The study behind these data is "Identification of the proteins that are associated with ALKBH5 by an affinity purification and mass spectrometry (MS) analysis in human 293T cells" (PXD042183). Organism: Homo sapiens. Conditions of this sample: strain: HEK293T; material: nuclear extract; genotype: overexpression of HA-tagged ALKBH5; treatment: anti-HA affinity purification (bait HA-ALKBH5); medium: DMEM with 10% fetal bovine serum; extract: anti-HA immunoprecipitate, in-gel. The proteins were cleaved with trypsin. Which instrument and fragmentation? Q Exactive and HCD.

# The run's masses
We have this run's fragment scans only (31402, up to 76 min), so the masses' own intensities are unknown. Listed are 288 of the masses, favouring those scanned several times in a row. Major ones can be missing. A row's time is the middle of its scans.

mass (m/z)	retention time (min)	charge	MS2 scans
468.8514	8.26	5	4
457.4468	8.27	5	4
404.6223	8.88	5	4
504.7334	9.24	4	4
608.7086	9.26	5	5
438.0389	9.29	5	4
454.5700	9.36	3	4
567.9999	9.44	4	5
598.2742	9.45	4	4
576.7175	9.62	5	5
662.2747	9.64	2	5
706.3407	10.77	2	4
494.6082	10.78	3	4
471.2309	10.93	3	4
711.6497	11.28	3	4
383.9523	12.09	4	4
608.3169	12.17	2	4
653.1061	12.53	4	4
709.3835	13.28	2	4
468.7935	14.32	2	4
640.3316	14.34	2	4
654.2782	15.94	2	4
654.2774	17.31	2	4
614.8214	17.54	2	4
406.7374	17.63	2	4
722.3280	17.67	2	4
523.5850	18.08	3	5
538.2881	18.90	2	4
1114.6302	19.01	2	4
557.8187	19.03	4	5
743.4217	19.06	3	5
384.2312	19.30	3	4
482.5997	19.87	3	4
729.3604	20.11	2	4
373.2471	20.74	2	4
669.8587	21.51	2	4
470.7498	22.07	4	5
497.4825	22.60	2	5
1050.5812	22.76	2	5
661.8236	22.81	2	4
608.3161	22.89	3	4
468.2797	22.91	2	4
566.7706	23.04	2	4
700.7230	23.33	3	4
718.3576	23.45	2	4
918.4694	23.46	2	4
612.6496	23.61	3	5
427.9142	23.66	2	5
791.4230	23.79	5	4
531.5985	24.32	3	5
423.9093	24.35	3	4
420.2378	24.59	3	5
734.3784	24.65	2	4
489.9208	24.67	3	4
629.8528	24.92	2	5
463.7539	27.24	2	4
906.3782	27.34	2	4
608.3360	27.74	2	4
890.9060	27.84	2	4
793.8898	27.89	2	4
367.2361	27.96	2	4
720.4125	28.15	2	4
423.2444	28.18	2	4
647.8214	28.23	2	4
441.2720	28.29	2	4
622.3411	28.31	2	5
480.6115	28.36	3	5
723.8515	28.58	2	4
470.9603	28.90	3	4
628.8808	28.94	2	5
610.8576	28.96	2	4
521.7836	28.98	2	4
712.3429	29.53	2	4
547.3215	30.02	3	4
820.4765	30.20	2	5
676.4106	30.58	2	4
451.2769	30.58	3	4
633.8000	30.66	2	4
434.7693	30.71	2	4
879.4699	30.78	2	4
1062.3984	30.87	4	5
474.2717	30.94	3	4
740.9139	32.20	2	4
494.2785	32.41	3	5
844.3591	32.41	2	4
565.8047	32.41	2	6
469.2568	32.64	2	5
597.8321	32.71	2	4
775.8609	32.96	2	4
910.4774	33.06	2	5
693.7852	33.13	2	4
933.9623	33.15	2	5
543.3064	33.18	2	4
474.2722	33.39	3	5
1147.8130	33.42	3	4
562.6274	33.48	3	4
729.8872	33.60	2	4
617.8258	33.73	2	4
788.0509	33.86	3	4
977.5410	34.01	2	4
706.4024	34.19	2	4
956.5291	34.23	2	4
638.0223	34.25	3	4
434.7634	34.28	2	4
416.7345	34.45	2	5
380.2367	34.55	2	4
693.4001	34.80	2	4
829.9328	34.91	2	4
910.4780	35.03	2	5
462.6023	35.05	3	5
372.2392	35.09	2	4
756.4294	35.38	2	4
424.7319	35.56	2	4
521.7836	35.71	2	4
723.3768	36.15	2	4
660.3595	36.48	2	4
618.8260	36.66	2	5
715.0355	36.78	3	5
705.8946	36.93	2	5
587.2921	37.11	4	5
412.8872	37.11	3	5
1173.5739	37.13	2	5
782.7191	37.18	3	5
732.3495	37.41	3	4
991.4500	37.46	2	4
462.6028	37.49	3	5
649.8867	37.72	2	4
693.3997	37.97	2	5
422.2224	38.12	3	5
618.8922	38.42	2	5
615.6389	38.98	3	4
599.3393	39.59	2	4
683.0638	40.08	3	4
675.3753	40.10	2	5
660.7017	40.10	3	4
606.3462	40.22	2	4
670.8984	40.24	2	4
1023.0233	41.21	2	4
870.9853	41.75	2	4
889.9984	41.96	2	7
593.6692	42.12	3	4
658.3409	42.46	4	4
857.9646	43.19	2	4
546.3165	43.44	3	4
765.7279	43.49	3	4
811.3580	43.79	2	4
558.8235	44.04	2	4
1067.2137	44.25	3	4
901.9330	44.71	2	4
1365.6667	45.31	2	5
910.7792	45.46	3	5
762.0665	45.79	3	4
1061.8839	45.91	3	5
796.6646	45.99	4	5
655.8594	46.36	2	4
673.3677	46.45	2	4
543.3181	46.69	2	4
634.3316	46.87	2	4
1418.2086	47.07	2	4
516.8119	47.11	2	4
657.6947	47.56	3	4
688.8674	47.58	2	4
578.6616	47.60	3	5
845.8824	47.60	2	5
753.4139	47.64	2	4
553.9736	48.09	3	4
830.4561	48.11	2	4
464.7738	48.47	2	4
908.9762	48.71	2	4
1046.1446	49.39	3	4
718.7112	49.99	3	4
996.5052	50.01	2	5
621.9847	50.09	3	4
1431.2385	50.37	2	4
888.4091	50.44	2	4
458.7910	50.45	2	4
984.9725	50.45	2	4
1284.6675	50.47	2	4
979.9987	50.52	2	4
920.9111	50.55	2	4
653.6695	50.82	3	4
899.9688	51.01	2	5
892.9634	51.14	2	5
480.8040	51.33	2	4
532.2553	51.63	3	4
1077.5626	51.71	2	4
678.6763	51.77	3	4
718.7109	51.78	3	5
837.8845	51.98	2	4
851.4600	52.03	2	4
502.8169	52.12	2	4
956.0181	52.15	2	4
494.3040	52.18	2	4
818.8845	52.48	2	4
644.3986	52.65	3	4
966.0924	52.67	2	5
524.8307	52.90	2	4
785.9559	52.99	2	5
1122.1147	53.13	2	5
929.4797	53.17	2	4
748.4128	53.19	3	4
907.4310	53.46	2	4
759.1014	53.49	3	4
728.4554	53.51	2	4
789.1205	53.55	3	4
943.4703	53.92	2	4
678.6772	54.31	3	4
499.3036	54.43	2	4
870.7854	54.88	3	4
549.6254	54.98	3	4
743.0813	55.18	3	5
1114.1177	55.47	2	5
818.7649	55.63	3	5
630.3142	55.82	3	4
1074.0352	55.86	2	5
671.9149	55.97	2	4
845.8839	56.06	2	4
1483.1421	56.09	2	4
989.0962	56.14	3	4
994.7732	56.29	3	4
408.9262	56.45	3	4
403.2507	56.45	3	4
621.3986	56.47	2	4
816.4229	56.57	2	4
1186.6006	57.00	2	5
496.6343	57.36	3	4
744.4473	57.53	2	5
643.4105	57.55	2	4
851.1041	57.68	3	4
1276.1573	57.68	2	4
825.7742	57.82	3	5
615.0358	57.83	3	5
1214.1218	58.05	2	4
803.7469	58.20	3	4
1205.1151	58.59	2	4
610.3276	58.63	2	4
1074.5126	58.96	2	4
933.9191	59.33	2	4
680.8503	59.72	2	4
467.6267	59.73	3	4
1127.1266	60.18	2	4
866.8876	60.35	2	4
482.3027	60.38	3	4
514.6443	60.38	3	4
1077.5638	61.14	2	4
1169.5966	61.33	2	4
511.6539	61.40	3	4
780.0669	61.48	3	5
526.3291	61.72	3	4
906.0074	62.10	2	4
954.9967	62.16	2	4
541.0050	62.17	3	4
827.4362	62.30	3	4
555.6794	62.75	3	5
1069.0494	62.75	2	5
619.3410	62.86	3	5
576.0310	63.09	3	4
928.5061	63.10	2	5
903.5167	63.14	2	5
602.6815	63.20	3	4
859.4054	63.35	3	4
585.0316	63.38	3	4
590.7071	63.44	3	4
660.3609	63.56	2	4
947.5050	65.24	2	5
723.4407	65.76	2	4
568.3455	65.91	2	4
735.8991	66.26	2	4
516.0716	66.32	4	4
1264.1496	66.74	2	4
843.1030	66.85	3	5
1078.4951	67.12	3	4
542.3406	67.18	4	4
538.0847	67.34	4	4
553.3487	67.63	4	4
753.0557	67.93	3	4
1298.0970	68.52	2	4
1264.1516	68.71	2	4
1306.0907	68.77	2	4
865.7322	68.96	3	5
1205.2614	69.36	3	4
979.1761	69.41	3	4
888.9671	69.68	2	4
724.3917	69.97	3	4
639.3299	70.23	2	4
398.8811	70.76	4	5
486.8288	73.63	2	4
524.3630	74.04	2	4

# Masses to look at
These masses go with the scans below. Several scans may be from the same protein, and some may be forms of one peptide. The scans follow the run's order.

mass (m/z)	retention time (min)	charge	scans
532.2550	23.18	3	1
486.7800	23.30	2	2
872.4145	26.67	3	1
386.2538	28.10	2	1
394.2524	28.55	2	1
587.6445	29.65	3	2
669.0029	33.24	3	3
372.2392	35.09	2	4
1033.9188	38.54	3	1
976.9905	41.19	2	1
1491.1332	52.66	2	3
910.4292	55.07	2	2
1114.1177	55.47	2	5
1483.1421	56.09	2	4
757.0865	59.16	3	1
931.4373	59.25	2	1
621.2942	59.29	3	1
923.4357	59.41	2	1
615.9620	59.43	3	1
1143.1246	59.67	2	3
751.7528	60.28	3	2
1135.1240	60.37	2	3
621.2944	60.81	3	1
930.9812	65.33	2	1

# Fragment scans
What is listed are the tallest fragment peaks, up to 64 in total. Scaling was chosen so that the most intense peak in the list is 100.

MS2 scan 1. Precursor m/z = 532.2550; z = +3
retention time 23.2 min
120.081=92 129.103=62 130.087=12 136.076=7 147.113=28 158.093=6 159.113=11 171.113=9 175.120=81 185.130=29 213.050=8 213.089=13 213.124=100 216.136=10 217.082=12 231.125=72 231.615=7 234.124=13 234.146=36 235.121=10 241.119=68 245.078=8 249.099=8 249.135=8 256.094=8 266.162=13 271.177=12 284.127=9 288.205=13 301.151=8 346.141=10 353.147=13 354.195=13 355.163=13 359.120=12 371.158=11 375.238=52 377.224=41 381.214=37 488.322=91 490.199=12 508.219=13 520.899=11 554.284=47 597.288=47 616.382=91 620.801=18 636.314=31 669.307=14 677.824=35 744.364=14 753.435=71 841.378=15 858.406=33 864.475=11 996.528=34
Likeliest peptide: [Delta:H(2)C(2)]-VDNDENEHQLSLR (0.90)
Ion assignments: 158.093 -> y1-NH3+; 175.120 -> y1+; 213.124 -> a2+; 217.082 -> int DE-CO; 241.119 -> b2+; 245.078 -> int DE; 271.177 -> y2-NH3+; 288.205 -> y2+; 355.163 -> b3+; 359.120 -> int NDE; 375.238 -> y3+; 377.224 -> y6++; 488.322 -> y4+; 490.199 -> b8++; 554.284 -> y9-H2O++; 616.382 -> y5+; 620.801 -> y10++; 669.307 -> y11-NH3++; 677.824 -> y11++; 753.435 -> y6+; 864.475 -> y7-H2O+; 996.528 -> y8+

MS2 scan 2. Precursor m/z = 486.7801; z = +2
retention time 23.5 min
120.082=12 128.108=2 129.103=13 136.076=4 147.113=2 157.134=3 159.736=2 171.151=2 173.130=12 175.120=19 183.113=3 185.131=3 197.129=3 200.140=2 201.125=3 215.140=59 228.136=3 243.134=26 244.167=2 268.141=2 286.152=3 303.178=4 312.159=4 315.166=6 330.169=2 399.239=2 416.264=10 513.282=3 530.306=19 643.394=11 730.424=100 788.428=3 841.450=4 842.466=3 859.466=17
Likeliest peptide: LESLNIQR (0.99)
Ion assignments: 173.130 -> int SL-CO; 175.120 -> y1+; 183.113 -> int SL-H2O; 200.140 -> int LN-CO; 201.125 -> int SL; 215.140 -> a2+; 228.136 -> int LN; 243.134 -> b2+; 286.152 -> y2-NH3+; 303.178 -> y2+; 312.159 -> b3-H2O+; 315.166 -> int SLN; 330.169 -> b3+; 399.239 -> y3-NH3+; 416.264 -> y3+; 513.282 -> y4-NH3+; 530.306 -> y4+; 643.394 -> y5+; 730.424 -> y6+; 841.450 -> y7-H2O+; 859.466 -> y7+

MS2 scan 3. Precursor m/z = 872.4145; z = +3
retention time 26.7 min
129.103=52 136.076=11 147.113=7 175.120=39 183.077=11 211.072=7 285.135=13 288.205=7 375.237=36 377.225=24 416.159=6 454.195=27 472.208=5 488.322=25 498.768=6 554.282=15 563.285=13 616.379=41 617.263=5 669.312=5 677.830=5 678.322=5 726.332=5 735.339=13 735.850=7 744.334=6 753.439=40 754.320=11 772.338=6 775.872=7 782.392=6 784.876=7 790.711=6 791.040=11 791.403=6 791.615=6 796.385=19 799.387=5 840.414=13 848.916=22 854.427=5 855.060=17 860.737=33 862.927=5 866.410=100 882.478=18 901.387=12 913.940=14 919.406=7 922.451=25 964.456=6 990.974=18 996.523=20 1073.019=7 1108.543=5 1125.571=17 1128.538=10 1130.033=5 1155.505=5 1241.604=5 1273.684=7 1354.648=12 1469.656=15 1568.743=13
Relative to scan 1, the neutral mass is about 1020.48 Da heavier. Shared peaks include that scan's y2+, y3+, y4+, y5+, y6+, y6++, y8+ and y11++.
Likeliest peptide: [Acetyl]-ADKDYHFKVDNDENEHQLSLR (0.90)
Ion assignments: 136.076 -> Imm-Y; 175.120 -> y1+; 211.072 -> b2-H2O+; 285.135 -> int HF; 288.205 -> y2+; 375.237 -> y3+; 377.225 -> y6++; 416.159 -> int DYH; 454.195 -> b4-H2O+; 472.208 -> b4+; 488.322 -> y4+; 498.768 -> y8++; 554.282 -> y9-H2O++; 563.285 -> y9++; 616.379 -> y5+; 617.263 -> b5-H2O+; 669.312 -> y11-NH3++; 677.830 -> y11++; 726.332 -> y12-H2O++; 735.339 -> y12++; 744.334 -> a6+; 753.439 -> y6+; 754.320 -> b6-H2O+; 772.338 -> b6+; 775.872 -> y13-H2O++; 784.876 -> y13++; 796.385 -> y19+++; 840.414 -> y14-NH3++; 848.916 -> y14++; 866.410 -> precursor-H2O+++; 882.478 -> y7+; 901.387 -> b7-H2O+; 913.940 -> y15-NH3++; 919.406 -> b7+; 922.451 -> y15++; 990.974 -> y16++; 996.523 -> y8+; 1108.543 -> y9-NH3+; 1125.571 -> y9+; 1128.538 -> b9-H2O+; 1130.033 -> y18++; 1155.505 -> b19-H2O++; 1354.648 -> y11+; 1469.656 -> y12+; 1568.743 -> y13+

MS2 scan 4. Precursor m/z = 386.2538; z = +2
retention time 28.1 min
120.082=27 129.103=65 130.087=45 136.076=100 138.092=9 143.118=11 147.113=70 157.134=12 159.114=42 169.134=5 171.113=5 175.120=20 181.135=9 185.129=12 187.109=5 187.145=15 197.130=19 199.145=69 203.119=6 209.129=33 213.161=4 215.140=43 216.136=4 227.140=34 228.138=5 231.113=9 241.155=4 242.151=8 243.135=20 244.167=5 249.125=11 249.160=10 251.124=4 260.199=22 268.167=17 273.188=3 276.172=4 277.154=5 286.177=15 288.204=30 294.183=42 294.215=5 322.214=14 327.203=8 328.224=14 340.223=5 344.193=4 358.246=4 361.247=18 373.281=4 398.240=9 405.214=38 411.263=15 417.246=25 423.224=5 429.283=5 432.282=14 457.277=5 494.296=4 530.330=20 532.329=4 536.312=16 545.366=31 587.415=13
Likeliest peptide: [Delta:H(2)C(2)]-VTLATLK (0.85)
Ion assignments: 129.103 -> y1-H2O+; 130.087 -> y1-NH3+; 147.113 -> y1+; 199.145 -> a2+; 209.129 -> b2-H2O+; 227.140 -> b2+; 260.199 -> y2+; 268.167 -> int TLA-H2O; 273.188 -> y5++; 286.177 -> int TLA; 322.214 -> b3-H2O+; 340.223 -> b3+; 361.247 -> y3+; 411.263 -> b4+; 432.282 -> y4+; 494.296 -> b5-H2O+; 545.366 -> y5+

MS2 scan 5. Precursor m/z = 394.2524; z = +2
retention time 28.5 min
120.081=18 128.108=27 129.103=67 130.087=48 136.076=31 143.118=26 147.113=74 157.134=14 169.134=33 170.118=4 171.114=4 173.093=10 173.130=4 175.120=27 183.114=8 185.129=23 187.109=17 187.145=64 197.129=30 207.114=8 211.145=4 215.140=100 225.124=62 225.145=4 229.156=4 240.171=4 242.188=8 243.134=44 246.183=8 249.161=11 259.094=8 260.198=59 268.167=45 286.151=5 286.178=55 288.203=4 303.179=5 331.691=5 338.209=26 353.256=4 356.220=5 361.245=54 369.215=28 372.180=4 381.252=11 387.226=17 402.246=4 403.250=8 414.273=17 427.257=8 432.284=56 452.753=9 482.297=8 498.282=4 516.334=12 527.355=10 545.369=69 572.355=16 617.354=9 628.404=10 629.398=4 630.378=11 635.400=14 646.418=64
Against scan 4, the neutral mass is about 16.00 Da heavier. Shared peaks include scan 4's y1+, y2+, y3+, y4+ and y5+. Shifted by that mass: that scan's b2+ to 243.134, b3+ to 356.220, b4+ to 427.257.
Likeliest peptide: [Acetyl]-VTLATLK (0.90)
Ion assignments: 129.103 -> y1-H2O+; 130.087 -> y1-NH3+; 147.113 -> y1+; 157.134 -> int LA-CO; 173.093 -> int AT; 185.129 -> int LA; 215.140 -> a2+; 225.124 -> b2-H2O+; 242.188 -> y2-H2O+; 243.134 -> b2+; 260.198 -> y2+; 268.167 -> int TLA-H2O; 286.178 -> int TLA; 338.209 -> b3-H2O+; 356.220 -> b3+; 361.245 -> y3+; 387.226 -> int TLAT; 414.273 -> y4-H2O+; 427.257 -> b4+; 432.284 -> y4+; 527.355 -> y5-H2O+; 545.369 -> y5+; 628.404 -> y6-H2O+; 646.418 -> y6+

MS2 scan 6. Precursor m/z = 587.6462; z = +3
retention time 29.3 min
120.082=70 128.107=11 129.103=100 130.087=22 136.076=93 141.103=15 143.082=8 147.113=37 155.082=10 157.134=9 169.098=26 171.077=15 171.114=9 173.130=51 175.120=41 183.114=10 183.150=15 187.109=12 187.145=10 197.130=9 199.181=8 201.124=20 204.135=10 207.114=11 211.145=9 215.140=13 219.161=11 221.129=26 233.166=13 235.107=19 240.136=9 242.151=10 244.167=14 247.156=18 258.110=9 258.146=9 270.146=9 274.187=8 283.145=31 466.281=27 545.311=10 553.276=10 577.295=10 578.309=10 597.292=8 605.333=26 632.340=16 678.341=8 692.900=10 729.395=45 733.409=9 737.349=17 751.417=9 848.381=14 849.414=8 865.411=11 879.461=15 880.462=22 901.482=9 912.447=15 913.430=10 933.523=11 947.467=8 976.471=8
Likeliest peptide: APIGPHLQSMPSEQIR (0.99)
Ion assignments: 141.103 -> a2+; 169.098 -> b2+; 175.120 -> y1+; 545.311 -> y4+; 632.340 -> y5+; 729.395 -> y6+; 947.467 -> y8+

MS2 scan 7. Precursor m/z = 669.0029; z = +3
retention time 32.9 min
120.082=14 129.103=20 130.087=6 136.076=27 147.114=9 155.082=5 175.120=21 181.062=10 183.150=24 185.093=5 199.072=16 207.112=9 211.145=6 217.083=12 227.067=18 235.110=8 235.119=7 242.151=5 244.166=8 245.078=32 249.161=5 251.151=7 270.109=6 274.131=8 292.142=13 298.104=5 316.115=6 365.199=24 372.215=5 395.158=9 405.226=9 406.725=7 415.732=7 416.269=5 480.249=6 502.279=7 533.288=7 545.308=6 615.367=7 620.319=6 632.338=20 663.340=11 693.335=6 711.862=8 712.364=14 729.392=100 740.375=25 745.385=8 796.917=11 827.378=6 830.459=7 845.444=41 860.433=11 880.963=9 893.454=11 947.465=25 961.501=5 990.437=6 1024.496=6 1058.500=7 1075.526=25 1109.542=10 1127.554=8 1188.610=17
Against scan 6, this peptide measures about 244.07 Da heavier. Recurring here: scan 6's y1+, y4+, y5+, y6+ and y8+.
Likeliest peptide: EDAPIGPHLQSMPSEQIR (0.99)
Ion assignments: 155.082 -> int GP; 175.120 -> y1+; 183.150 -> int PI-CO; 185.093 -> int PS; 211.145 -> int PI; 217.083 -> a2+; 227.067 -> b2-H2O+; 235.119 -> int PH; 242.151 -> int LQ; 245.078 -> b2+; 251.151 -> int HL; 292.142 -> int GPH; 298.104 -> b3-H2O+; 316.115 -> b3+; 365.199 -> y6++; 395.158 -> b4-H2O+; 405.226 -> int IGPH; 502.279 -> int PIGPH; 545.308 -> y4+; 615.367 -> int PIGPHL; 632.338 -> y5+; 663.340 -> y11++; 711.862 -> y12++; 712.364 -> y6-NH3+; 729.392 -> y6+; 740.375 -> y13++; 796.917 -> y14++; 845.444 -> y15++; 860.433 -> y7+; 880.963 -> y16++; 947.465 -> y8+; 1058.500 -> y9-NH3+; 1075.526 -> y9+; 1127.554 -> b11-H2O+; 1188.610 -> y10+

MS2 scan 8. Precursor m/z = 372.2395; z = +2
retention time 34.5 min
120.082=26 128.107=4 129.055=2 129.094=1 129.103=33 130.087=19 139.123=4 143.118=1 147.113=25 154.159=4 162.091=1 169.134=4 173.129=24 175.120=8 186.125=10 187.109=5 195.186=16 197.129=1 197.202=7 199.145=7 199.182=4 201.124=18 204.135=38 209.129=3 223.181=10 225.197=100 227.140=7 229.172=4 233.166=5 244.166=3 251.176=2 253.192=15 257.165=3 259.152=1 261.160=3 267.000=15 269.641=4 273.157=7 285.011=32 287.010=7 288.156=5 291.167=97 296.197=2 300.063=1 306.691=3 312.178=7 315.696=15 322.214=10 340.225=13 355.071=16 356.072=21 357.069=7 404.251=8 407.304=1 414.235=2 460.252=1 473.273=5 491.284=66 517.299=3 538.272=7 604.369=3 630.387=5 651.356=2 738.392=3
Likeliest peptide: [Delta:H(2)C(2)]-LLSISGK (0.80)
Ion assignments: 129.103 -> y1-H2O+; 130.087 -> y1-NH3+; 147.113 -> y1+; 173.129 -> int LS-CO; 186.125 -> y2-H2O+; 187.109 -> y2-NH3+; 201.124 -> int LS; 204.135 -> y2+; 225.197 -> a2+; 253.192 -> b2+; 273.157 -> y3-H2O+; 288.156 -> int SIS; 291.167 -> y3+; 322.214 -> b3-H2O+; 340.225 -> b3+; 404.251 -> y4+; 473.273 -> y5-H2O+; 491.284 -> y5+; 604.369 -> y6+

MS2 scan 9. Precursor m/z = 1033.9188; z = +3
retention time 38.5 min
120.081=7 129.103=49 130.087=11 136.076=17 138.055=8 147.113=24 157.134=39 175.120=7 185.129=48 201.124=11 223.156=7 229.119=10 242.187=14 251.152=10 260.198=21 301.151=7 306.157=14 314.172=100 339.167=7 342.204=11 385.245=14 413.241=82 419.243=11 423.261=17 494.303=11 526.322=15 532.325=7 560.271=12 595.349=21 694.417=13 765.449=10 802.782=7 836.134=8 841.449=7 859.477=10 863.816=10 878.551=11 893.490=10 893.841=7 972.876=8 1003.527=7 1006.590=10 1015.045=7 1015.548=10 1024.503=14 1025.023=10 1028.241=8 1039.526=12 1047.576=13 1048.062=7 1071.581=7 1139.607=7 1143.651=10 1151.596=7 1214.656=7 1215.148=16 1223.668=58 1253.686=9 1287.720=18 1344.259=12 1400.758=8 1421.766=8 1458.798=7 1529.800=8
Likeliest peptide: ALEVIKPAHILQEKEEQHQLAVTAYLK (0.99)
Ion assignments: 129.103 -> y1-H2O+; 130.087 -> y1-NH3+; 136.076 -> Imm-Y; 147.113 -> y1+; 157.134 -> a2+; 185.129 -> b2+; 201.124 -> int VT; 223.156 -> int HI-CO; 229.119 -> int EV; 242.187 -> y2-H2O+; 251.152 -> int HI; 260.198 -> y2+; 306.157 -> int PAH; 314.172 -> b3+; 342.204 -> int LEV; 385.245 -> a4+; 413.241 -> b4+; 419.243 -> int PAHI; 423.261 -> y3+; 494.303 -> y4+; 526.322 -> b5+; 532.325 -> int PAHIL; 595.349 -> y5+; 694.417 -> y6+; 765.449 -> y7+; 878.551 -> y8+; 1006.590 -> y9+; 1028.241 -> precursor-NH3+++; 1047.576 -> b18++; 1139.607 -> y19++; 1143.651 -> y10+; 1214.656 -> y21-H2O++; 1215.148 -> y21-NH3++; 1223.668 -> y21++; 1253.686 -> y11-H2O+; 1287.720 -> y22++; 1344.259 -> y23++; 1400.758 -> y12+; 1529.800 -> y13+

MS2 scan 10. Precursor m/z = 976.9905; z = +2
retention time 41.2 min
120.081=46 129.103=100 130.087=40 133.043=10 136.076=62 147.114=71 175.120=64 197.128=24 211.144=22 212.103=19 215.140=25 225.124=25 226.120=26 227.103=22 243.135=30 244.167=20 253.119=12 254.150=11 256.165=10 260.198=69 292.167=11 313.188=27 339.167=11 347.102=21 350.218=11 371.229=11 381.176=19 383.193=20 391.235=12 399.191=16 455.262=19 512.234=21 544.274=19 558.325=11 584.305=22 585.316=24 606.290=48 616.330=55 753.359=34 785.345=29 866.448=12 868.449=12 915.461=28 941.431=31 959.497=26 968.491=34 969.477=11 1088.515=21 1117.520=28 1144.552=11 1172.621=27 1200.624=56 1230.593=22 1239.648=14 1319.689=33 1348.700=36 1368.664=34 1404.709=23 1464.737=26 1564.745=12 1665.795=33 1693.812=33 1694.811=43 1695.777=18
Likeliest peptide: MSPLRPQNYLFGC[Carbamidomethyl]ELK (0.99)
Ion assignments: 120.081 -> Imm-F; 129.103 -> y1-H2O+; 130.087 -> y1-NH3+; 133.043 -> Imm-C(cam); 136.076 -> Imm-Y; 147.114 -> y1+; 260.198 -> y2+; 347.102 -> int GC[Carbamidomethyl]E; 371.229 -> y3-H2O+; 544.274 -> b9++; 585.316 -> b5+; 606.290 -> y5+; 753.359 -> y6+; 866.448 -> y7+; 1172.621 -> a10+; 1200.624 -> b10+; 1368.664 -> y11+; 1404.709 -> b12+; 1564.745 -> b13+

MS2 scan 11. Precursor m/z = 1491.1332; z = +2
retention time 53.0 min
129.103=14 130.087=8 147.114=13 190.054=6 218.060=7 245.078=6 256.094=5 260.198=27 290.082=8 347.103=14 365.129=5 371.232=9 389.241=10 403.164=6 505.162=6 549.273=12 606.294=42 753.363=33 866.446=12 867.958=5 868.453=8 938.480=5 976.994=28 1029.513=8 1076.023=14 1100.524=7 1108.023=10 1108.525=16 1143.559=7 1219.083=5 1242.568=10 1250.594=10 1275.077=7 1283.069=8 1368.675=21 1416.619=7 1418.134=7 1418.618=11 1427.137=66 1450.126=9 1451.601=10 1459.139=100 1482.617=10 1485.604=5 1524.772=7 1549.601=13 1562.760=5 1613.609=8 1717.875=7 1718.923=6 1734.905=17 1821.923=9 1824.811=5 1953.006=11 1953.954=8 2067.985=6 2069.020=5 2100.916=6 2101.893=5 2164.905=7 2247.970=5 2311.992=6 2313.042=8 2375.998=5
Relative to scan 10, the neutral mass is about 1028.29 Da heavier. The peaks in common include that scan's y1+, y2+, y5+, y6+, y7+ and y11+. Moved by the same mass: scan 10's b5+ to 1613.609 (b13+ here).
Likeliest peptide: [Acetyl]-MEDSM[Oxidation]DM[Oxidation]DMSPLRPQNYLFGC[Carbamidomethyl]ELK (0.85); else [Acetyl]-M[Oxidation]EDSMDM[Oxidation]DMSPLRPQNYLFGC[Carbamidomethyl]ELK (0.15)
The site of the modification is ambiguous.
Ion assignments, taking the likeliest candidate: 129.103 -> y1-H2O+; 130.087 -> y1-NH3+; 147.114 -> y1+; 218.060 -> int GC[Carbamidomethyl]; 245.078 -> int ED; 260.198 -> y2+; 290.082 -> int C[Carbamidomethyl]E; 347.103 -> int GC[Carbamidomethyl]E; 365.129 -> int FGC[Carbamidomethyl]; 371.232 -> y3-H2O+; 389.241 -> y3+; 403.164 -> int C[Carbamidomethyl]EL; 505.162 -> b4+; 549.273 -> y4+; 606.294 -> y5+; 753.363 -> y6+; 866.446 -> y7+; 867.958 -> y14++; 868.453 -> y14++ M+1; 976.994 -> y16++; 1029.513 -> y8+; 1076.023 -> y18-CH4SO++; 1108.023 -> y18++; 1108.525 -> y18++ M+1; 1143.559 -> y9+; 1368.675 -> y11+; 1459.139 -> precursor-CH4SO++; 1482.617 -> precursor-NH3++; 1524.772 -> y12+; 1549.601 -> b13-CH4SO+; 1613.609 -> b13+; 1717.875 -> y14-NH3+; 1734.905 -> y14+; 2164.905 -> b18-CH4SO+; 2311.992 -> b19-CH4SO+; 2313.042 -> y19-NH3+

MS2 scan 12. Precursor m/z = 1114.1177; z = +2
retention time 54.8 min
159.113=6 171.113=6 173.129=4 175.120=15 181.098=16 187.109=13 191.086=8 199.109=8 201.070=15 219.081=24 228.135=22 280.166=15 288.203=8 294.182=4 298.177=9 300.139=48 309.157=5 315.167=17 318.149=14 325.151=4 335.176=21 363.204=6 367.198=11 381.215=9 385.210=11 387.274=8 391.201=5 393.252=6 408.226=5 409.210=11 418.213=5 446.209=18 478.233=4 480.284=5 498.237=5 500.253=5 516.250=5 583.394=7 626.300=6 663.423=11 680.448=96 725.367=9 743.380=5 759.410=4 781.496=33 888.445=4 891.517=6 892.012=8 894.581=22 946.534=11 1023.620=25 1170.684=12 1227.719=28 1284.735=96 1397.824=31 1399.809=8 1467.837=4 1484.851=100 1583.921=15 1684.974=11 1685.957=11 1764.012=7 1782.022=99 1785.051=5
Likeliest peptide: MSVQPTVSLGGFEITPPVVLR (0.99)
Ion assignments: 159.113 -> int SV-CO; 171.113 -> int LG; 175.120 -> y1+; 181.098 -> int PT-H2O; 187.109 -> int SV; 191.086 -> a2+; 199.109 -> int PT; 201.070 -> b2-H2O+; 219.081 -> b2+; 228.135 -> int VQ; 280.166 -> int PTV-H2O; 288.203 -> y2+; 294.182 -> int PPV; 298.177 -> int PTV; 300.139 -> b3-H2O+; 315.167 -> int SVQ; 318.149 -> b3+; 385.210 -> int PTVS; 387.274 -> y3+; 393.252 -> int PPVV; 418.213 -> a4+; 446.209 -> b4+; 583.394 -> y5+; 626.300 -> b6-H2O+; 663.423 -> y6-NH3+; 680.448 -> y6+; 725.367 -> b7-H2O+; 743.380 -> b7+; 781.496 -> y7+; 891.517 -> y17++; 892.012 -> y17++ M+1; 894.581 -> y8+; 946.534 -> y18-H2O++; 1023.620 -> y9+; 1170.684 -> y10+; 1227.719 -> y11+; 1284.735 -> y12+; 1397.824 -> y13+; 1467.837 -> y14-NH3+; 1484.851 -> y14+; 1583.921 -> y15+; 1684.974 -> y16+; 1764.012 -> y17-H2O+; 1782.022 -> y17+

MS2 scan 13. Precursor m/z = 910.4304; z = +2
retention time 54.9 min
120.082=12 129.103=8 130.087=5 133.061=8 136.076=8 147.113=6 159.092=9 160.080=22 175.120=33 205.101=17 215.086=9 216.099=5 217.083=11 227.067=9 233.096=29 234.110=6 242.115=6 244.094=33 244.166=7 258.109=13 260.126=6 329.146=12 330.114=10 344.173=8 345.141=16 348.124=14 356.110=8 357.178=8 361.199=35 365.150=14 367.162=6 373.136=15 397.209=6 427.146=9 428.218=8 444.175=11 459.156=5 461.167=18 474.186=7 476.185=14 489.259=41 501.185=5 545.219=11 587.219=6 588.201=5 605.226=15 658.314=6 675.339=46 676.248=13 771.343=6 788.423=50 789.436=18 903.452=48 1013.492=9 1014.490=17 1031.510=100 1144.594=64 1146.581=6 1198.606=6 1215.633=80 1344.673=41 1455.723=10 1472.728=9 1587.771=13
Likeliest peptide: MTDQEAIQDLWQWR (0.99)
Ion assignments: 159.092 -> Imm-W; 175.120 -> y1+; 205.101 -> a2+; 215.086 -> b2-H2O+; 216.099 -> int DQ-CO; 217.083 -> int TD; 233.096 -> b2+; 244.094 -> int DQ; 258.109 -> int QE; 329.146 -> int QEA; 330.114 -> b3-H2O+; 344.173 -> y2-NH3+; 345.141 -> int TDQ; 348.124 -> b3+; 357.178 -> int IQD; 361.199 -> y2+; 373.136 -> int DQE; 428.218 -> int AIQD; 444.175 -> int DQEA; 459.156 -> b4-NH3+; 474.186 -> int TDQE; 476.185 -> b4+; 489.259 -> y3+; 587.219 -> b5-H2O+; 588.201 -> b5-NH3+; 605.226 -> b5+; 658.314 -> y4-NH3+; 675.339 -> y4+; 771.343 -> b7-H2O+; 788.423 -> y5+; 903.452 -> y6+; 1013.492 -> y7-H2O+; 1014.490 -> y7-NH3+; 1031.510 -> y7+; 1144.594 -> y8+; 1198.606 -> y9-NH3+; 1215.633 -> y9+; 1344.673 -> y10+; 1472.728 -> y11+; 1587.771 -> y12+

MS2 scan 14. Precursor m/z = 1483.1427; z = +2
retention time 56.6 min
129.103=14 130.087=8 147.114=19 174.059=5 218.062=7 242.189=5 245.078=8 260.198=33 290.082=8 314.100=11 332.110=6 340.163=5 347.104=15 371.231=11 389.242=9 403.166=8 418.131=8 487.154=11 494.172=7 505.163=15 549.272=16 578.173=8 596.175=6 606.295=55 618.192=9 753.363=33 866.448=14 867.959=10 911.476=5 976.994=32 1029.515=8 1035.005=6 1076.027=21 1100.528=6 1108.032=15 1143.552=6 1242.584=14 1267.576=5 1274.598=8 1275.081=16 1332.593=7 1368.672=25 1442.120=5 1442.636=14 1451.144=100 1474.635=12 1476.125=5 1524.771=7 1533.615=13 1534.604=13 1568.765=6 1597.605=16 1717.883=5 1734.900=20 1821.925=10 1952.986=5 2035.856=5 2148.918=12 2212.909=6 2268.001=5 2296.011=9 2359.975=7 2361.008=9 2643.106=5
Against scan 11, the neutral mass is about 15.98 Da lighter. Shared peaks include that scan's y8+, y9+, y11+, y12+, y14+, y14++, y16++ and y18++. Moved by the same mass: that scan's b13+ to 1597.605.
Likeliest peptide: [Acetyl]-MEDSMDM[Oxidation]DMSPLRPQNYLFGC[Carbamidomethyl]ELK (0.98)
Ion assignments: 129.103 -> y1-H2O+; 130.087 -> y1-NH3+; 147.114 -> y1+; 174.059 -> b1+; 218.062 -> int GC[Carbamidomethyl]; 242.189 -> y2-H2O+; 245.078 -> int ED; 260.198 -> y2+; 290.082 -> int C[Carbamidomethyl]E; 314.100 -> int EDS-H2O; 332.110 -> int EDS; 340.163 -> int PQN; 347.104 -> int GC[Carbamidomethyl]E; 371.231 -> y3-H2O+; 389.242 -> y3+; 403.166 -> int C[Carbamidomethyl]EL; 418.131 -> b3+; 487.154 -> b4-H2O+; 494.172 -> int FGC[Carbamidomethyl]E; 505.163 -> b4+; 549.272 -> y4+; 606.295 -> y5+; 618.192 -> b5-H2O+; 753.363 -> y6+; 866.448 -> y7+; 867.959 -> y14++; 911.476 -> y15++; 976.994 -> y16++; 1029.515 -> y8+; 1076.027 -> y18-CH4SO++; 1108.032 -> y18++; 1143.552 -> y9+; 1368.672 -> y11+; 1451.144 -> precursor-CH4SO++; 1474.635 -> precursor-NH3++; 1524.771 -> y12+; 1533.615 -> b13-CH4SO+; 1597.605 -> b13+; 1717.883 -> y14-NH3+; 1734.900 -> y14+; 1821.925 -> y15+; 1952.986 -> y16+; 2148.918 -> b18-CH4SO+; 2212.909 -> b18+; 2359.975 -> b19+

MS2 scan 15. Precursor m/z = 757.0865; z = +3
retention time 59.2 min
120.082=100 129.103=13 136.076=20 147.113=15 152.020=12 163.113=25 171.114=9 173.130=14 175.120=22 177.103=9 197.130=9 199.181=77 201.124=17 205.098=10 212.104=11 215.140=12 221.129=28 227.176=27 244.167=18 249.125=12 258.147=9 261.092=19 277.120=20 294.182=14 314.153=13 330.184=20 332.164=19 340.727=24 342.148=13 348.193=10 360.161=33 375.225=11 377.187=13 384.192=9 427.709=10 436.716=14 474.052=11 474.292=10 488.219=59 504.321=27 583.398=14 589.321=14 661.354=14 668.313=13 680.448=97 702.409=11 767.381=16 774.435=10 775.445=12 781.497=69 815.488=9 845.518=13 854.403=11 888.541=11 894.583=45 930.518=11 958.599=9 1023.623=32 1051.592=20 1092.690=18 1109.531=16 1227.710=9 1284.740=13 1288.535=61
Against scan 12, this peptide measures about 42.02 Da heavier. The peaks in common include scan 12's y1+, y5+, y6+, y7+, y8+, y9+, y11+ and y12+. Shifted by that mass: scan 12's b2+ to 261.092, b3+ to 360.161, b4+ to 488.219.
Likeliest peptide: [Delta:H(2)C(2)]-M[Oxidation]SVQPTVSLGGFEITPPVVLR (0.85)
Ion assignments: 120.082 -> Imm-F; 171.114 -> int LG; 173.130 -> int TV-CO; 175.120 -> y1+; 177.103 -> int GF-CO; 197.130 -> int PV; 201.124 -> int TV; 205.098 -> int GF; 215.140 -> int IT; 249.125 -> int FE-CO; 258.147 -> int SLG; 261.092 -> b2+; 277.120 -> int FE; 294.182 -> int PPV; 332.164 -> a3+; 340.727 -> y6++; 342.148 -> b3-H2O+; 360.161 -> b3+; 488.219 -> b4+; 583.398 -> y5+; 668.313 -> b6-H2O+; 680.448 -> y6+; 767.381 -> b7-H2O+; 781.497 -> y7+; 854.403 -> b8-H2O+; 894.583 -> y8+; 1023.623 -> y9+; 1227.710 -> y11+; 1284.740 -> y12+

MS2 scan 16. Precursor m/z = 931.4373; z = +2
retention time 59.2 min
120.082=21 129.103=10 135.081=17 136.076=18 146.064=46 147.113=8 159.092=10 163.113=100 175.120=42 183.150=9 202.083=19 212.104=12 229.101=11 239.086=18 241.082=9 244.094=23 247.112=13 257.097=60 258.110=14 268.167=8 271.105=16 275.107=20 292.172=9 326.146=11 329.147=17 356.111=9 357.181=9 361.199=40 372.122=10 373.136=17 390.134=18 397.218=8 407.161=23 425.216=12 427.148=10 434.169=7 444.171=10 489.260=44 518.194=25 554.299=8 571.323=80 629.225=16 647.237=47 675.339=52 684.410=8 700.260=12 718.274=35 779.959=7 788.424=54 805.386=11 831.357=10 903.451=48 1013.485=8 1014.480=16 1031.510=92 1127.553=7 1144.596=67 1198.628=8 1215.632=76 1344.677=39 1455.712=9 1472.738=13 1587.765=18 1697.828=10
Relative to scan 13, this peptide measures about 42.01 Da heavier. Shared peaks include that scan's y5+, y6+, y7+, y8+, y9+, y10+, y11+ and y12+. Shifted by that mass: scan 13's b2+ to 275.107, b3+ to 390.134, b4+ to 518.194, b5+ to 647.237.
Likeliest peptide: [Delta:H(2)C(2)]-M[Oxidation]TDQEAIQDLWQWR (0.70)
Ion assignments: 146.064 -> a1+; 159.092 -> Imm-W; 175.120 -> y1+; 244.094 -> int DQ; 247.112 -> a2+; 257.097 -> b2-H2O+; 258.110 -> int QE; 275.107 -> b2+; 329.147 -> int QEA; 357.181 -> int IQD; 361.199 -> y2+; 372.122 -> b3-H2O+; 373.136 -> int DQE; 390.134 -> b3+; 444.171 -> int DQEA; 489.260 -> y3+; 518.194 -> b4+; 629.225 -> b5-H2O+; 647.237 -> b5+; 675.339 -> y4+; 700.260 -> b6-H2O+; 718.274 -> b6+; 788.424 -> y5+; 831.357 -> b7+; 903.451 -> y6+; 1014.480 -> y7-NH3+; 1031.510 -> y7+; 1144.596 -> y8+; 1215.632 -> y9+; 1344.677 -> y10+; 1455.712 -> y11-NH3+; 1472.738 -> y11+; 1587.765 -> y12+

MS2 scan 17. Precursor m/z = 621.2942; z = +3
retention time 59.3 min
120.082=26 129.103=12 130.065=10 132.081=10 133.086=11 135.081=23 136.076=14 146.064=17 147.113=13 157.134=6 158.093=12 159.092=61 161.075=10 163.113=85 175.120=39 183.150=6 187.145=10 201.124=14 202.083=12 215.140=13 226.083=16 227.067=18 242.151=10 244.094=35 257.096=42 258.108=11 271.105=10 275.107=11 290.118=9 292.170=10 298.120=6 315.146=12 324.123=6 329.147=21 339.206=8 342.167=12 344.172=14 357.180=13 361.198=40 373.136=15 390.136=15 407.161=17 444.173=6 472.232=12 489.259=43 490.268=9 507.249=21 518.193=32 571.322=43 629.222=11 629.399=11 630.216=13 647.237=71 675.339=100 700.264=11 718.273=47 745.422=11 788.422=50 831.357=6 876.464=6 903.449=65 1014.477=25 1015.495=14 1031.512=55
Relative to scan 13, this peptide measures about 42.01 Da heavier. Shared peaks include scan 13's y1+, y2+, y3+, y4+, y5+, y6+ and y7+. Moved by the same mass: scan 13's b2+ to 275.107, b3+ to 390.136, b4+ to 518.193, b5+ to 647.237.
Likeliest peptide: [Delta:H(2)C(2)]-M[Oxidation]TDQEAIQDLWQWR (0.85)
Ion assignments: 146.064 -> a1+; 158.093 -> y1-NH3+; 159.092 -> Imm-W; 175.120 -> y1+; 242.151 -> int IQ; 244.094 -> int DQ; 257.096 -> b2-H2O+; 258.108 -> int QE; 275.107 -> b2+; 315.146 -> int WQ; 329.147 -> int QEA; 344.172 -> y2-NH3+; 357.180 -> int IQD; 361.198 -> y2+; 373.136 -> int DQE; 390.136 -> b3+; 444.173 -> int DQEA; 472.232 -> y3-NH3+; 489.259 -> y3+; 507.249 -> y7-H2O++; 518.193 -> b4+; 629.222 -> b5-H2O+; 630.216 -> b5-NH3+; 647.237 -> b5+; 675.339 -> y4+; 700.264 -> b6-H2O+; 718.273 -> b6+; 788.422 -> y5+; 831.357 -> b7+; 903.449 -> y6+; 1014.477 -> y7-NH3+; 1031.512 -> y7+

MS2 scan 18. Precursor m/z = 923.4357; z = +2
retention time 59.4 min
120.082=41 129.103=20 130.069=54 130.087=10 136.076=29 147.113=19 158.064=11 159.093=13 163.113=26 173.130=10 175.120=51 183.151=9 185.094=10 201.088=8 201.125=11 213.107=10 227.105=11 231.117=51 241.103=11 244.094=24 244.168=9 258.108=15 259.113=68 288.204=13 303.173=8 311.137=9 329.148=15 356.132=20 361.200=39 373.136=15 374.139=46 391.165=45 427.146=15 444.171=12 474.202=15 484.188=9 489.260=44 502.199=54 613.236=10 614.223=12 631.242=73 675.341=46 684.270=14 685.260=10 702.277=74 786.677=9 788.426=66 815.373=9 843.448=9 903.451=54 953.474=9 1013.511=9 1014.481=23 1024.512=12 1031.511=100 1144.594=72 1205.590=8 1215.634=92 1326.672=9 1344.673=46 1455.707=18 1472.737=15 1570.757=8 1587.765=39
Compared with scan 17, the neutral mass is about 16.00 Da lighter. Shared peaks include scan 17's y1+, y2+, y3+, y4+, y5+, y6+ and y7+. Moved by the same mass: scan 17's b3+ to 374.139, b4+ to 502.199, b5+ to 631.242, b6+ to 702.277.
Likeliest peptide: [Delta:H(2)C(2)]-MTDQEAIQDLWQWR (0.70)
Ion assignments: 130.069 -> a1+; 158.064 -> b1+; 159.093 -> Imm-W; 175.120 -> y1+; 201.088 -> int EA; 231.117 -> a2+; 241.103 -> b2-H2O+; 244.094 -> int DQ; 258.108 -> int QE; 259.113 -> b2+; 311.137 -> int QEA-H2O; 329.148 -> int QEA; 356.132 -> b3-H2O+; 361.200 -> y2+; 373.136 -> int DQE; 374.139 -> b3+; 474.202 -> a4+; 484.188 -> b4-H2O+; 489.260 -> y3+; 502.199 -> b4+; 613.236 -> b5-H2O+; 631.242 -> b5+; 675.341 -> y4+; 684.270 -> b6-H2O+; 685.260 -> b6-NH3+; 702.277 -> b6+; 788.426 -> y5+; 903.451 -> y6+; 1014.481 -> y7-NH3+; 1031.511 -> y7+; 1144.594 -> y8+; 1215.634 -> y9+; 1326.672 -> y10-H2O+; 1344.673 -> y10+; 1455.707 -> y11-NH3+; 1472.737 -> y11+; 1587.765 -> y12+

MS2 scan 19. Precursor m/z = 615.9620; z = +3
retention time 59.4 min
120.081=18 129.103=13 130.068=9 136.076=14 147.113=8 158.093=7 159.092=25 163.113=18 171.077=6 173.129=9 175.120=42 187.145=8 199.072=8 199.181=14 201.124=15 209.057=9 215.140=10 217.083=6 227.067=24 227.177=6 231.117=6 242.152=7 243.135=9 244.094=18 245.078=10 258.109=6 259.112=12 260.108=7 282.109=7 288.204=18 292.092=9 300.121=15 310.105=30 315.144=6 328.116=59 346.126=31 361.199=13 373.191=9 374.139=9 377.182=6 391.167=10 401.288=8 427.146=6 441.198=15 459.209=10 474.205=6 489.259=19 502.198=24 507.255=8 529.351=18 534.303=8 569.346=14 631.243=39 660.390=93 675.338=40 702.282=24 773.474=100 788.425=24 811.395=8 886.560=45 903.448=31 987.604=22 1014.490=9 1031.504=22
Against scan 17, this peptide measures about 16.00 Da lighter. Shared peaks include that scan's y1+, y2+, y3+, y4+, y5+, y6+ and y7+. Moved by the same mass: scan 17's b2+ to 259.112, b3+ to 374.139, b4+ to 502.198, b5+ to 631.243, b6+ to 702.282.
Likeliest peptide: [Delta:H(2)C(2)]-MTDQEAIQDLWQWR (0.90)
Ion assignments: 130.068 -> a1+; 158.093 -> y1-NH3+; 159.092 -> Imm-W; 175.120 -> y1+; 231.117 -> a2+; 259.112 -> b2+; 361.199 -> y2+; 374.139 -> b3+; 474.205 -> a4+; 489.259 -> y3+; 502.198 -> b4+; 507.255 -> y7-H2O++; 631.243 -> b5+; 675.338 -> y4+; 702.282 -> b6+; 788.425 -> y5+; 903.448 -> y6+; 1014.490 -> y7-NH3+; 1031.504 -> y7+

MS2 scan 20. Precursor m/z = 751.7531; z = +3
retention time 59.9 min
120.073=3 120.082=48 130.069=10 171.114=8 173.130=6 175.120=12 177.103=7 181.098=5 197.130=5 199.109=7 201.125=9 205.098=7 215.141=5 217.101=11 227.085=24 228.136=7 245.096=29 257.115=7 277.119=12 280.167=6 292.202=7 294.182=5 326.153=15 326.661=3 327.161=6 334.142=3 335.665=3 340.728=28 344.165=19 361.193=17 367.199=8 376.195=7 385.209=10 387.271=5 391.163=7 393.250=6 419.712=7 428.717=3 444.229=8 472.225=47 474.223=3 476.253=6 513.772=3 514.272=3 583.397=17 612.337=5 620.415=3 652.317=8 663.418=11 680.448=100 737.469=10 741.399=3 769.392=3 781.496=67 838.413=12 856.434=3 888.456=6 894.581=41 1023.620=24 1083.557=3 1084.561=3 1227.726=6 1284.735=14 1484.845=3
Against scan 15, this peptide measures about 16.00 Da lighter. Shared peaks include that scan's y5+, y6+, y6++, y7+, y8+, y9+, y11+ and y12+. Moved by the same mass: that scan's b2+ to 245.096, b3+ to 344.165, b4+ to 472.225.
Likeliest peptide: [Delta:H(2)C(2)]-MSVQPTVSLGGFEITPPVVLR (0.85)
Ion assignments: 120.082 -> Imm-F; 130.069 -> a1+; 171.114 -> int LG; 173.130 -> int TV-CO; 175.120 -> y1+; 177.103 -> int GF-CO; 181.098 -> int PT-H2O; 197.130 -> int PV; 199.109 -> int PT; 201.125 -> int TV; 205.098 -> int GF; 215.141 -> int IT; 217.101 -> a2+; 227.085 -> b2-H2O+; 228.136 -> int VQ; 245.096 -> b2+; 277.119 -> int FE; 292.202 -> y5++; 294.182 -> int PPV; 326.153 -> b3-H2O+; 334.142 -> int GFE; 340.728 -> y6++; 344.165 -> b3+; 385.209 -> int PTVS; 387.271 -> y3+; 391.163 -> int GGFE; 393.250 -> int PPVV; 444.229 -> a4+; 472.225 -> b4+; 583.397 -> y5+; 652.317 -> b6-H2O+; 663.418 -> y6-NH3+; 680.448 -> y6+; 741.399 -> a7+; 769.392 -> b7+; 781.496 -> y7+; 838.413 -> b8-H2O+; 856.434 -> b8+; 894.581 -> y8+; 1023.620 -> y9+; 1083.557 -> b11+; 1084.561 -> b11+ M+1; 1227.726 -> y11+; 1284.735 -> y12+; 1484.845 -> y14+

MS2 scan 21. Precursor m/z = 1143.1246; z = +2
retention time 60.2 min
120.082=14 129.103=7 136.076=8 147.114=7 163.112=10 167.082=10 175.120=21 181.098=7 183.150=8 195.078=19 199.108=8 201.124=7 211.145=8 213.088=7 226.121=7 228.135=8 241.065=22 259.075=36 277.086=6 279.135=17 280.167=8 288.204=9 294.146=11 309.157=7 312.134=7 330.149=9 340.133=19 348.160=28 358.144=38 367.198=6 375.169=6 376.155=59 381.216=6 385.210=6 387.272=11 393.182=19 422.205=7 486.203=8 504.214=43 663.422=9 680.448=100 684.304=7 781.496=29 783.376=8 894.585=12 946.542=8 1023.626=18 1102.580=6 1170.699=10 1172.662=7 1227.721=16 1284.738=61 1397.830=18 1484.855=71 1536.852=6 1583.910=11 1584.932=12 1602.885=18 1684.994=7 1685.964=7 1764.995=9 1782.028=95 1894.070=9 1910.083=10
Relative to scan 15, this peptide measures about 16.00 Da heavier. The peaks in common include scan 15's y1+, y6+, y7+, y8+, y9+, y11+ and y12+. Shifted by that mass: scan 15's b2+ to 277.086, b3+ to 376.155, b4+ to 504.214.
Likeliest peptide: [Acetyl]-M[Oxidation]SVQPTVSLGGFEITPPVVLR (0.85)
Ion assignments: 120.082 -> Imm-F; 175.120 -> y1+; 181.098 -> int PT-H2O; 199.108 -> int PT; 201.124 -> int TV; 213.088 -> b2-CH4SO+; 226.121 -> int QP; 228.135 -> int VQ; 259.075 -> b2-H2O+; 277.086 -> b2+; 288.204 -> y2+; 348.160 -> a3+; 358.144 -> b3-H2O+; 376.155 -> b3+; 385.210 -> int PTVS; 387.272 -> y3+; 486.203 -> b4-H2O+; 504.214 -> b4+; 663.422 -> y6-NH3+; 680.448 -> y6+; 684.304 -> b6-H2O+; 781.496 -> y7+; 783.376 -> b7-H2O+; 894.585 -> y8+; 946.542 -> y18-H2O++; 1023.626 -> y9+; 1170.699 -> y10+; 1227.721 -> y11+; 1284.738 -> y12+; 1397.830 -> y13+; 1484.855 -> y14+; 1583.910 -> y15+; 1764.995 -> y17-NH3+; 1782.028 -> y17+; 1910.083 -> y18+

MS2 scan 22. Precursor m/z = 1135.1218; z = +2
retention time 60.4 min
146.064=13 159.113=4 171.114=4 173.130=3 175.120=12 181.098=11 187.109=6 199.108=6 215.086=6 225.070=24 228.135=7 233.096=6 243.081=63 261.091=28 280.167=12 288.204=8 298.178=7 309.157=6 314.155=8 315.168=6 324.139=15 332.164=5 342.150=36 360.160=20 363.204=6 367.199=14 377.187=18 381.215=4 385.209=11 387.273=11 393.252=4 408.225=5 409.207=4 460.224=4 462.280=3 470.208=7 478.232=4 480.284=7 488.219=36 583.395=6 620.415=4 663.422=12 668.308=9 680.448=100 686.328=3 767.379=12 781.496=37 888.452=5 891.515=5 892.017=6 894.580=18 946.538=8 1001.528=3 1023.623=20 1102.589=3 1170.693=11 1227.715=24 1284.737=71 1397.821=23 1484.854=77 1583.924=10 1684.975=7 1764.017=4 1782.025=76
Against scan 21, the neutral mass is about 16.01 Da lighter. Recurring here: that scan's y9+, y10+, y11+, y12+, y13+, y14+, y15+ and y17+. Shifted by that mass: scan 21's b3+ to 360.160, b4+ to 488.219.
Likeliest peptide: [Acetyl]-MSVQPTVSLGGFEITPPVVLR (0.85)
Ion assignments: 146.064 -> a1+; 159.113 -> int SV-CO; 171.114 -> int LG; 175.120 -> y1+; 181.098 -> int PT-H2O; 187.109 -> int SV; 199.108 -> int PT; 228.135 -> int VQ; 233.096 -> a2+; 243.081 -> b2-H2O+; 261.091 -> b2+; 280.167 -> int PTV-H2O; 288.204 -> y2+; 298.178 -> int PTV; 315.168 -> int SVQ; 332.164 -> a3+; 342.150 -> b3-H2O+; 360.160 -> b3+; 385.209 -> int PTVS; 387.273 -> y3+; 393.252 -> int PPVV; 460.224 -> a4+; 470.208 -> b4-H2O+; 488.219 -> b4+; 583.395 -> y5+; 663.422 -> y6-NH3+; 668.308 -> b6-H2O+; 680.448 -> y6+; 686.328 -> b6+; 767.379 -> b7-H2O+; 781.496 -> y7+; 891.515 -> y17++; 892.017 -> y17++ M+1; 894.580 -> y8+; 946.538 -> y18-H2O++; 1023.623 -> y9+; 1170.693 -> y10+; 1227.715 -> y11+; 1284.737 -> y12+; 1397.821 -> y13+; 1484.854 -> y14+; 1583.924 -> y15+; 1684.975 -> y16+; 1764.017 -> y17-H2O+; 1782.025 -> y17+

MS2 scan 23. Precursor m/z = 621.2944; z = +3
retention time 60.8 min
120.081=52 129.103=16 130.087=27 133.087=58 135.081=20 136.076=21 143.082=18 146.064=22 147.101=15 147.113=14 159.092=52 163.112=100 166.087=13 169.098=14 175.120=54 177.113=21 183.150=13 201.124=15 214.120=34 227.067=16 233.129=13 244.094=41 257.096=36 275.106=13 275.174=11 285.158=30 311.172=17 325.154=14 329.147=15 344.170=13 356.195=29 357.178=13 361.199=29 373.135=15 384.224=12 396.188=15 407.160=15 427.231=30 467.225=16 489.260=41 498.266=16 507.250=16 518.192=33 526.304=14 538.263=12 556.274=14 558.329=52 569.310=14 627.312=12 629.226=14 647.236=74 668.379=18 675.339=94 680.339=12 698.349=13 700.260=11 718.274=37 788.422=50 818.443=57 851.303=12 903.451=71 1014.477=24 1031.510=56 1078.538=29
Same precursor as scan 17, but 2 min later. Recurring here: that scan's b6+, y1+, y2+, y3+, y4+, y5+, y6+ and y7+.
Likeliest peptide: [Delta:H(2)C(2)]-M[Oxidation]TDQEAIQDLWQWR (0.75)
Ion assignments: 146.064 -> a1+; 159.092 -> Imm-W; 175.120 -> y1+; 244.094 -> int DQ; 257.096 -> b2-H2O+; 275.106 -> b2+; 329.147 -> int QEA; 344.170 -> y2-NH3+; 357.178 -> int IQD; 361.199 -> y2+; 373.135 -> int DQE; 489.260 -> y3+; 507.250 -> y7-H2O++; 518.192 -> b4+; 629.226 -> b5-H2O+; 647.236 -> b5+; 675.339 -> y4+; 700.260 -> b6-H2O+; 718.274 -> b6+; 788.422 -> y5+; 903.451 -> y6+; 1014.477 -> y7-NH3+; 1031.510 -> y7+

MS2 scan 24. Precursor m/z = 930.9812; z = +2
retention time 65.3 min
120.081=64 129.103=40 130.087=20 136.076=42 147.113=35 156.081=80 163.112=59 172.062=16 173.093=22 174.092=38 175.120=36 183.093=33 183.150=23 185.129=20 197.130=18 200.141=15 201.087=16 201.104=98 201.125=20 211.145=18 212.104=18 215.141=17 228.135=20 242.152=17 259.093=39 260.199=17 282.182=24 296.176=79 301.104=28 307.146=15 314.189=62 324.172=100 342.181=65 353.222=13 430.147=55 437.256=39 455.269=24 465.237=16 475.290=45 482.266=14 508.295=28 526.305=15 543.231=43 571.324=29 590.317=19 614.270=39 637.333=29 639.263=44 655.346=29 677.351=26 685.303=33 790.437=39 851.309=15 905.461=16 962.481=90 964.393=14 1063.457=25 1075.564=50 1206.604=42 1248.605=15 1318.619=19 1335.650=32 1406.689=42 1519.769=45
Likeliest peptide: [Acetyl]-WLLAEMLGDLSDSQLK (0.70)
Ion assignments: 129.103 -> y1-H2O+; 130.087 -> y1-NH3+; 147.113 -> y1+; 173.093 -> int AE-CO; 185.129 -> int LA; 201.087 -> int AE; 201.104 -> a1+; 201.125 -> int LS; 242.152 -> int QL; 260.199 -> y2+; 314.189 -> a2+; 324.172 -> b2-H2O+; 342.181 -> b2+; 437.256 -> b3-H2O+; 455.269 -> b3+; 475.290 -> y4+; 508.295 -> b4-H2O+; 526.305 -> b4+; 590.317 -> y5+; 637.333 -> b5-H2O+; 655.346 -> b5+; 677.351 -> y6+; 790.437 -> y7+; 905.461 -> y8+; 962.481 -> y9+; 1075.564 -> y10+; 1206.604 -> y11+; 1318.619 -> y12-NH3+; 1335.650 -> y12+; 1406.689 -> y13+; 1519.769 -> y14+

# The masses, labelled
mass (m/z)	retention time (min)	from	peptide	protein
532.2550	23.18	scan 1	[Delta:H(2)C(2)]-VDNDENEHQLSLR	NPM1
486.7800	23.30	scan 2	LESLNIQR	EIF3A
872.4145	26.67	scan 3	[Acetyl]-ADKDYHFKVDNDENEHQLSLR	NPM1
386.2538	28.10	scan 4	[Delta:H(2)C(2)]-VTLATLK	NPM1
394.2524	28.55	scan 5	[Acetyl]-VTLATLK	NPM1
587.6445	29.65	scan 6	APIGPHLQSMPSEQIR	EIF3A
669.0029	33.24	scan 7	EDAPIGPHLQSMPSEQIR	EIF3A
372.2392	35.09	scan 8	[Delta:H(2)C(2)]-LLSISGK (uncertain)	NPM1 (or a close relative), if the peptide is right
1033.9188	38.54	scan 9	ALEVIKPAHILQEKEEQHQLAVTAYLK	EIF3A
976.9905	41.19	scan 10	MSPLRPQNYLFGC[Carbamidomethyl]ELK	NPM1
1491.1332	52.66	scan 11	[Acetyl]-MEDSM[Oxidation]DM[Oxidation]DMSPLRPQNYLFGC[Carbamidomethyl]ELK (site uncertain)	NPM1
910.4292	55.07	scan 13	MTDQEAIQDLWQWR	NPM1
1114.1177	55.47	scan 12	MSVQPTVSLGGFEITPPVVLR	NPM1
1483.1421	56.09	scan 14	[Acetyl]-MEDSMDM[Oxidation]DMSPLRPQNYLFGC[Carbamidomethyl]ELK	NPM1
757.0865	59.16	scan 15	[Delta:H(2)C(2)]-M[Oxidation]SVQPTVSLGGFEITPPVVLR	NPM1
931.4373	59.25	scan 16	[Delta:H(2)C(2)]-M[Oxidation]TDQEAIQDLWQWR (uncertain)	NPM1, if the peptide is right
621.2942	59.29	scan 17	[Delta:H(2)C(2)]-M[Oxidation]TDQEAIQDLWQWR	NPM1
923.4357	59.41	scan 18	[Delta:H(2)C(2)]-MTDQEAIQDLWQWR (uncertain)	NPM1, if the peptide is right
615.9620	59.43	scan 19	[Delta:H(2)C(2)]-MTDQEAIQDLWQWR	NPM1
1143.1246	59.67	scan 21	[Acetyl]-M[Oxidation]SVQPTVSLGGFEITPPVVLR	NPM1
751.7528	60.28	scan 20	[Delta:H(2)C(2)]-MSVQPTVSLGGFEITPPVVLR	NPM1
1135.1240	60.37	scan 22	[Acetyl]-MSVQPTVSLGGFEITPPVVLR	NPM1
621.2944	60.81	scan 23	[Delta:H(2)C(2)]-M[Oxidation]TDQEAIQDLWQWR (uncertain)	NPM1, if the peptide is right
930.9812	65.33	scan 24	[Acetyl]-WLLAEMLGDLSDSQLK (uncertain)	EIF3K, if the peptide is right

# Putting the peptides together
- Scans 1, 3, 4, 5, 10, 11, 12, 13, 14, 15, 17, 19, 20, 21 and 22: 7 peptides of Nucleophosmin (NPM1, P06748). These scans cover residues 1-45, 74-101 and 278-291 of its 294 residues. Scans 8, 16, 18 and 23 may belong here too.
- Scans 2, 6, 7 and 9: 4 peptides of Eukaryotic translation initiation factor 3 subunit A (EIF3A, Q14152). These scans cover residues 503-520, 533-559 and 582-589 of its 1382 residues.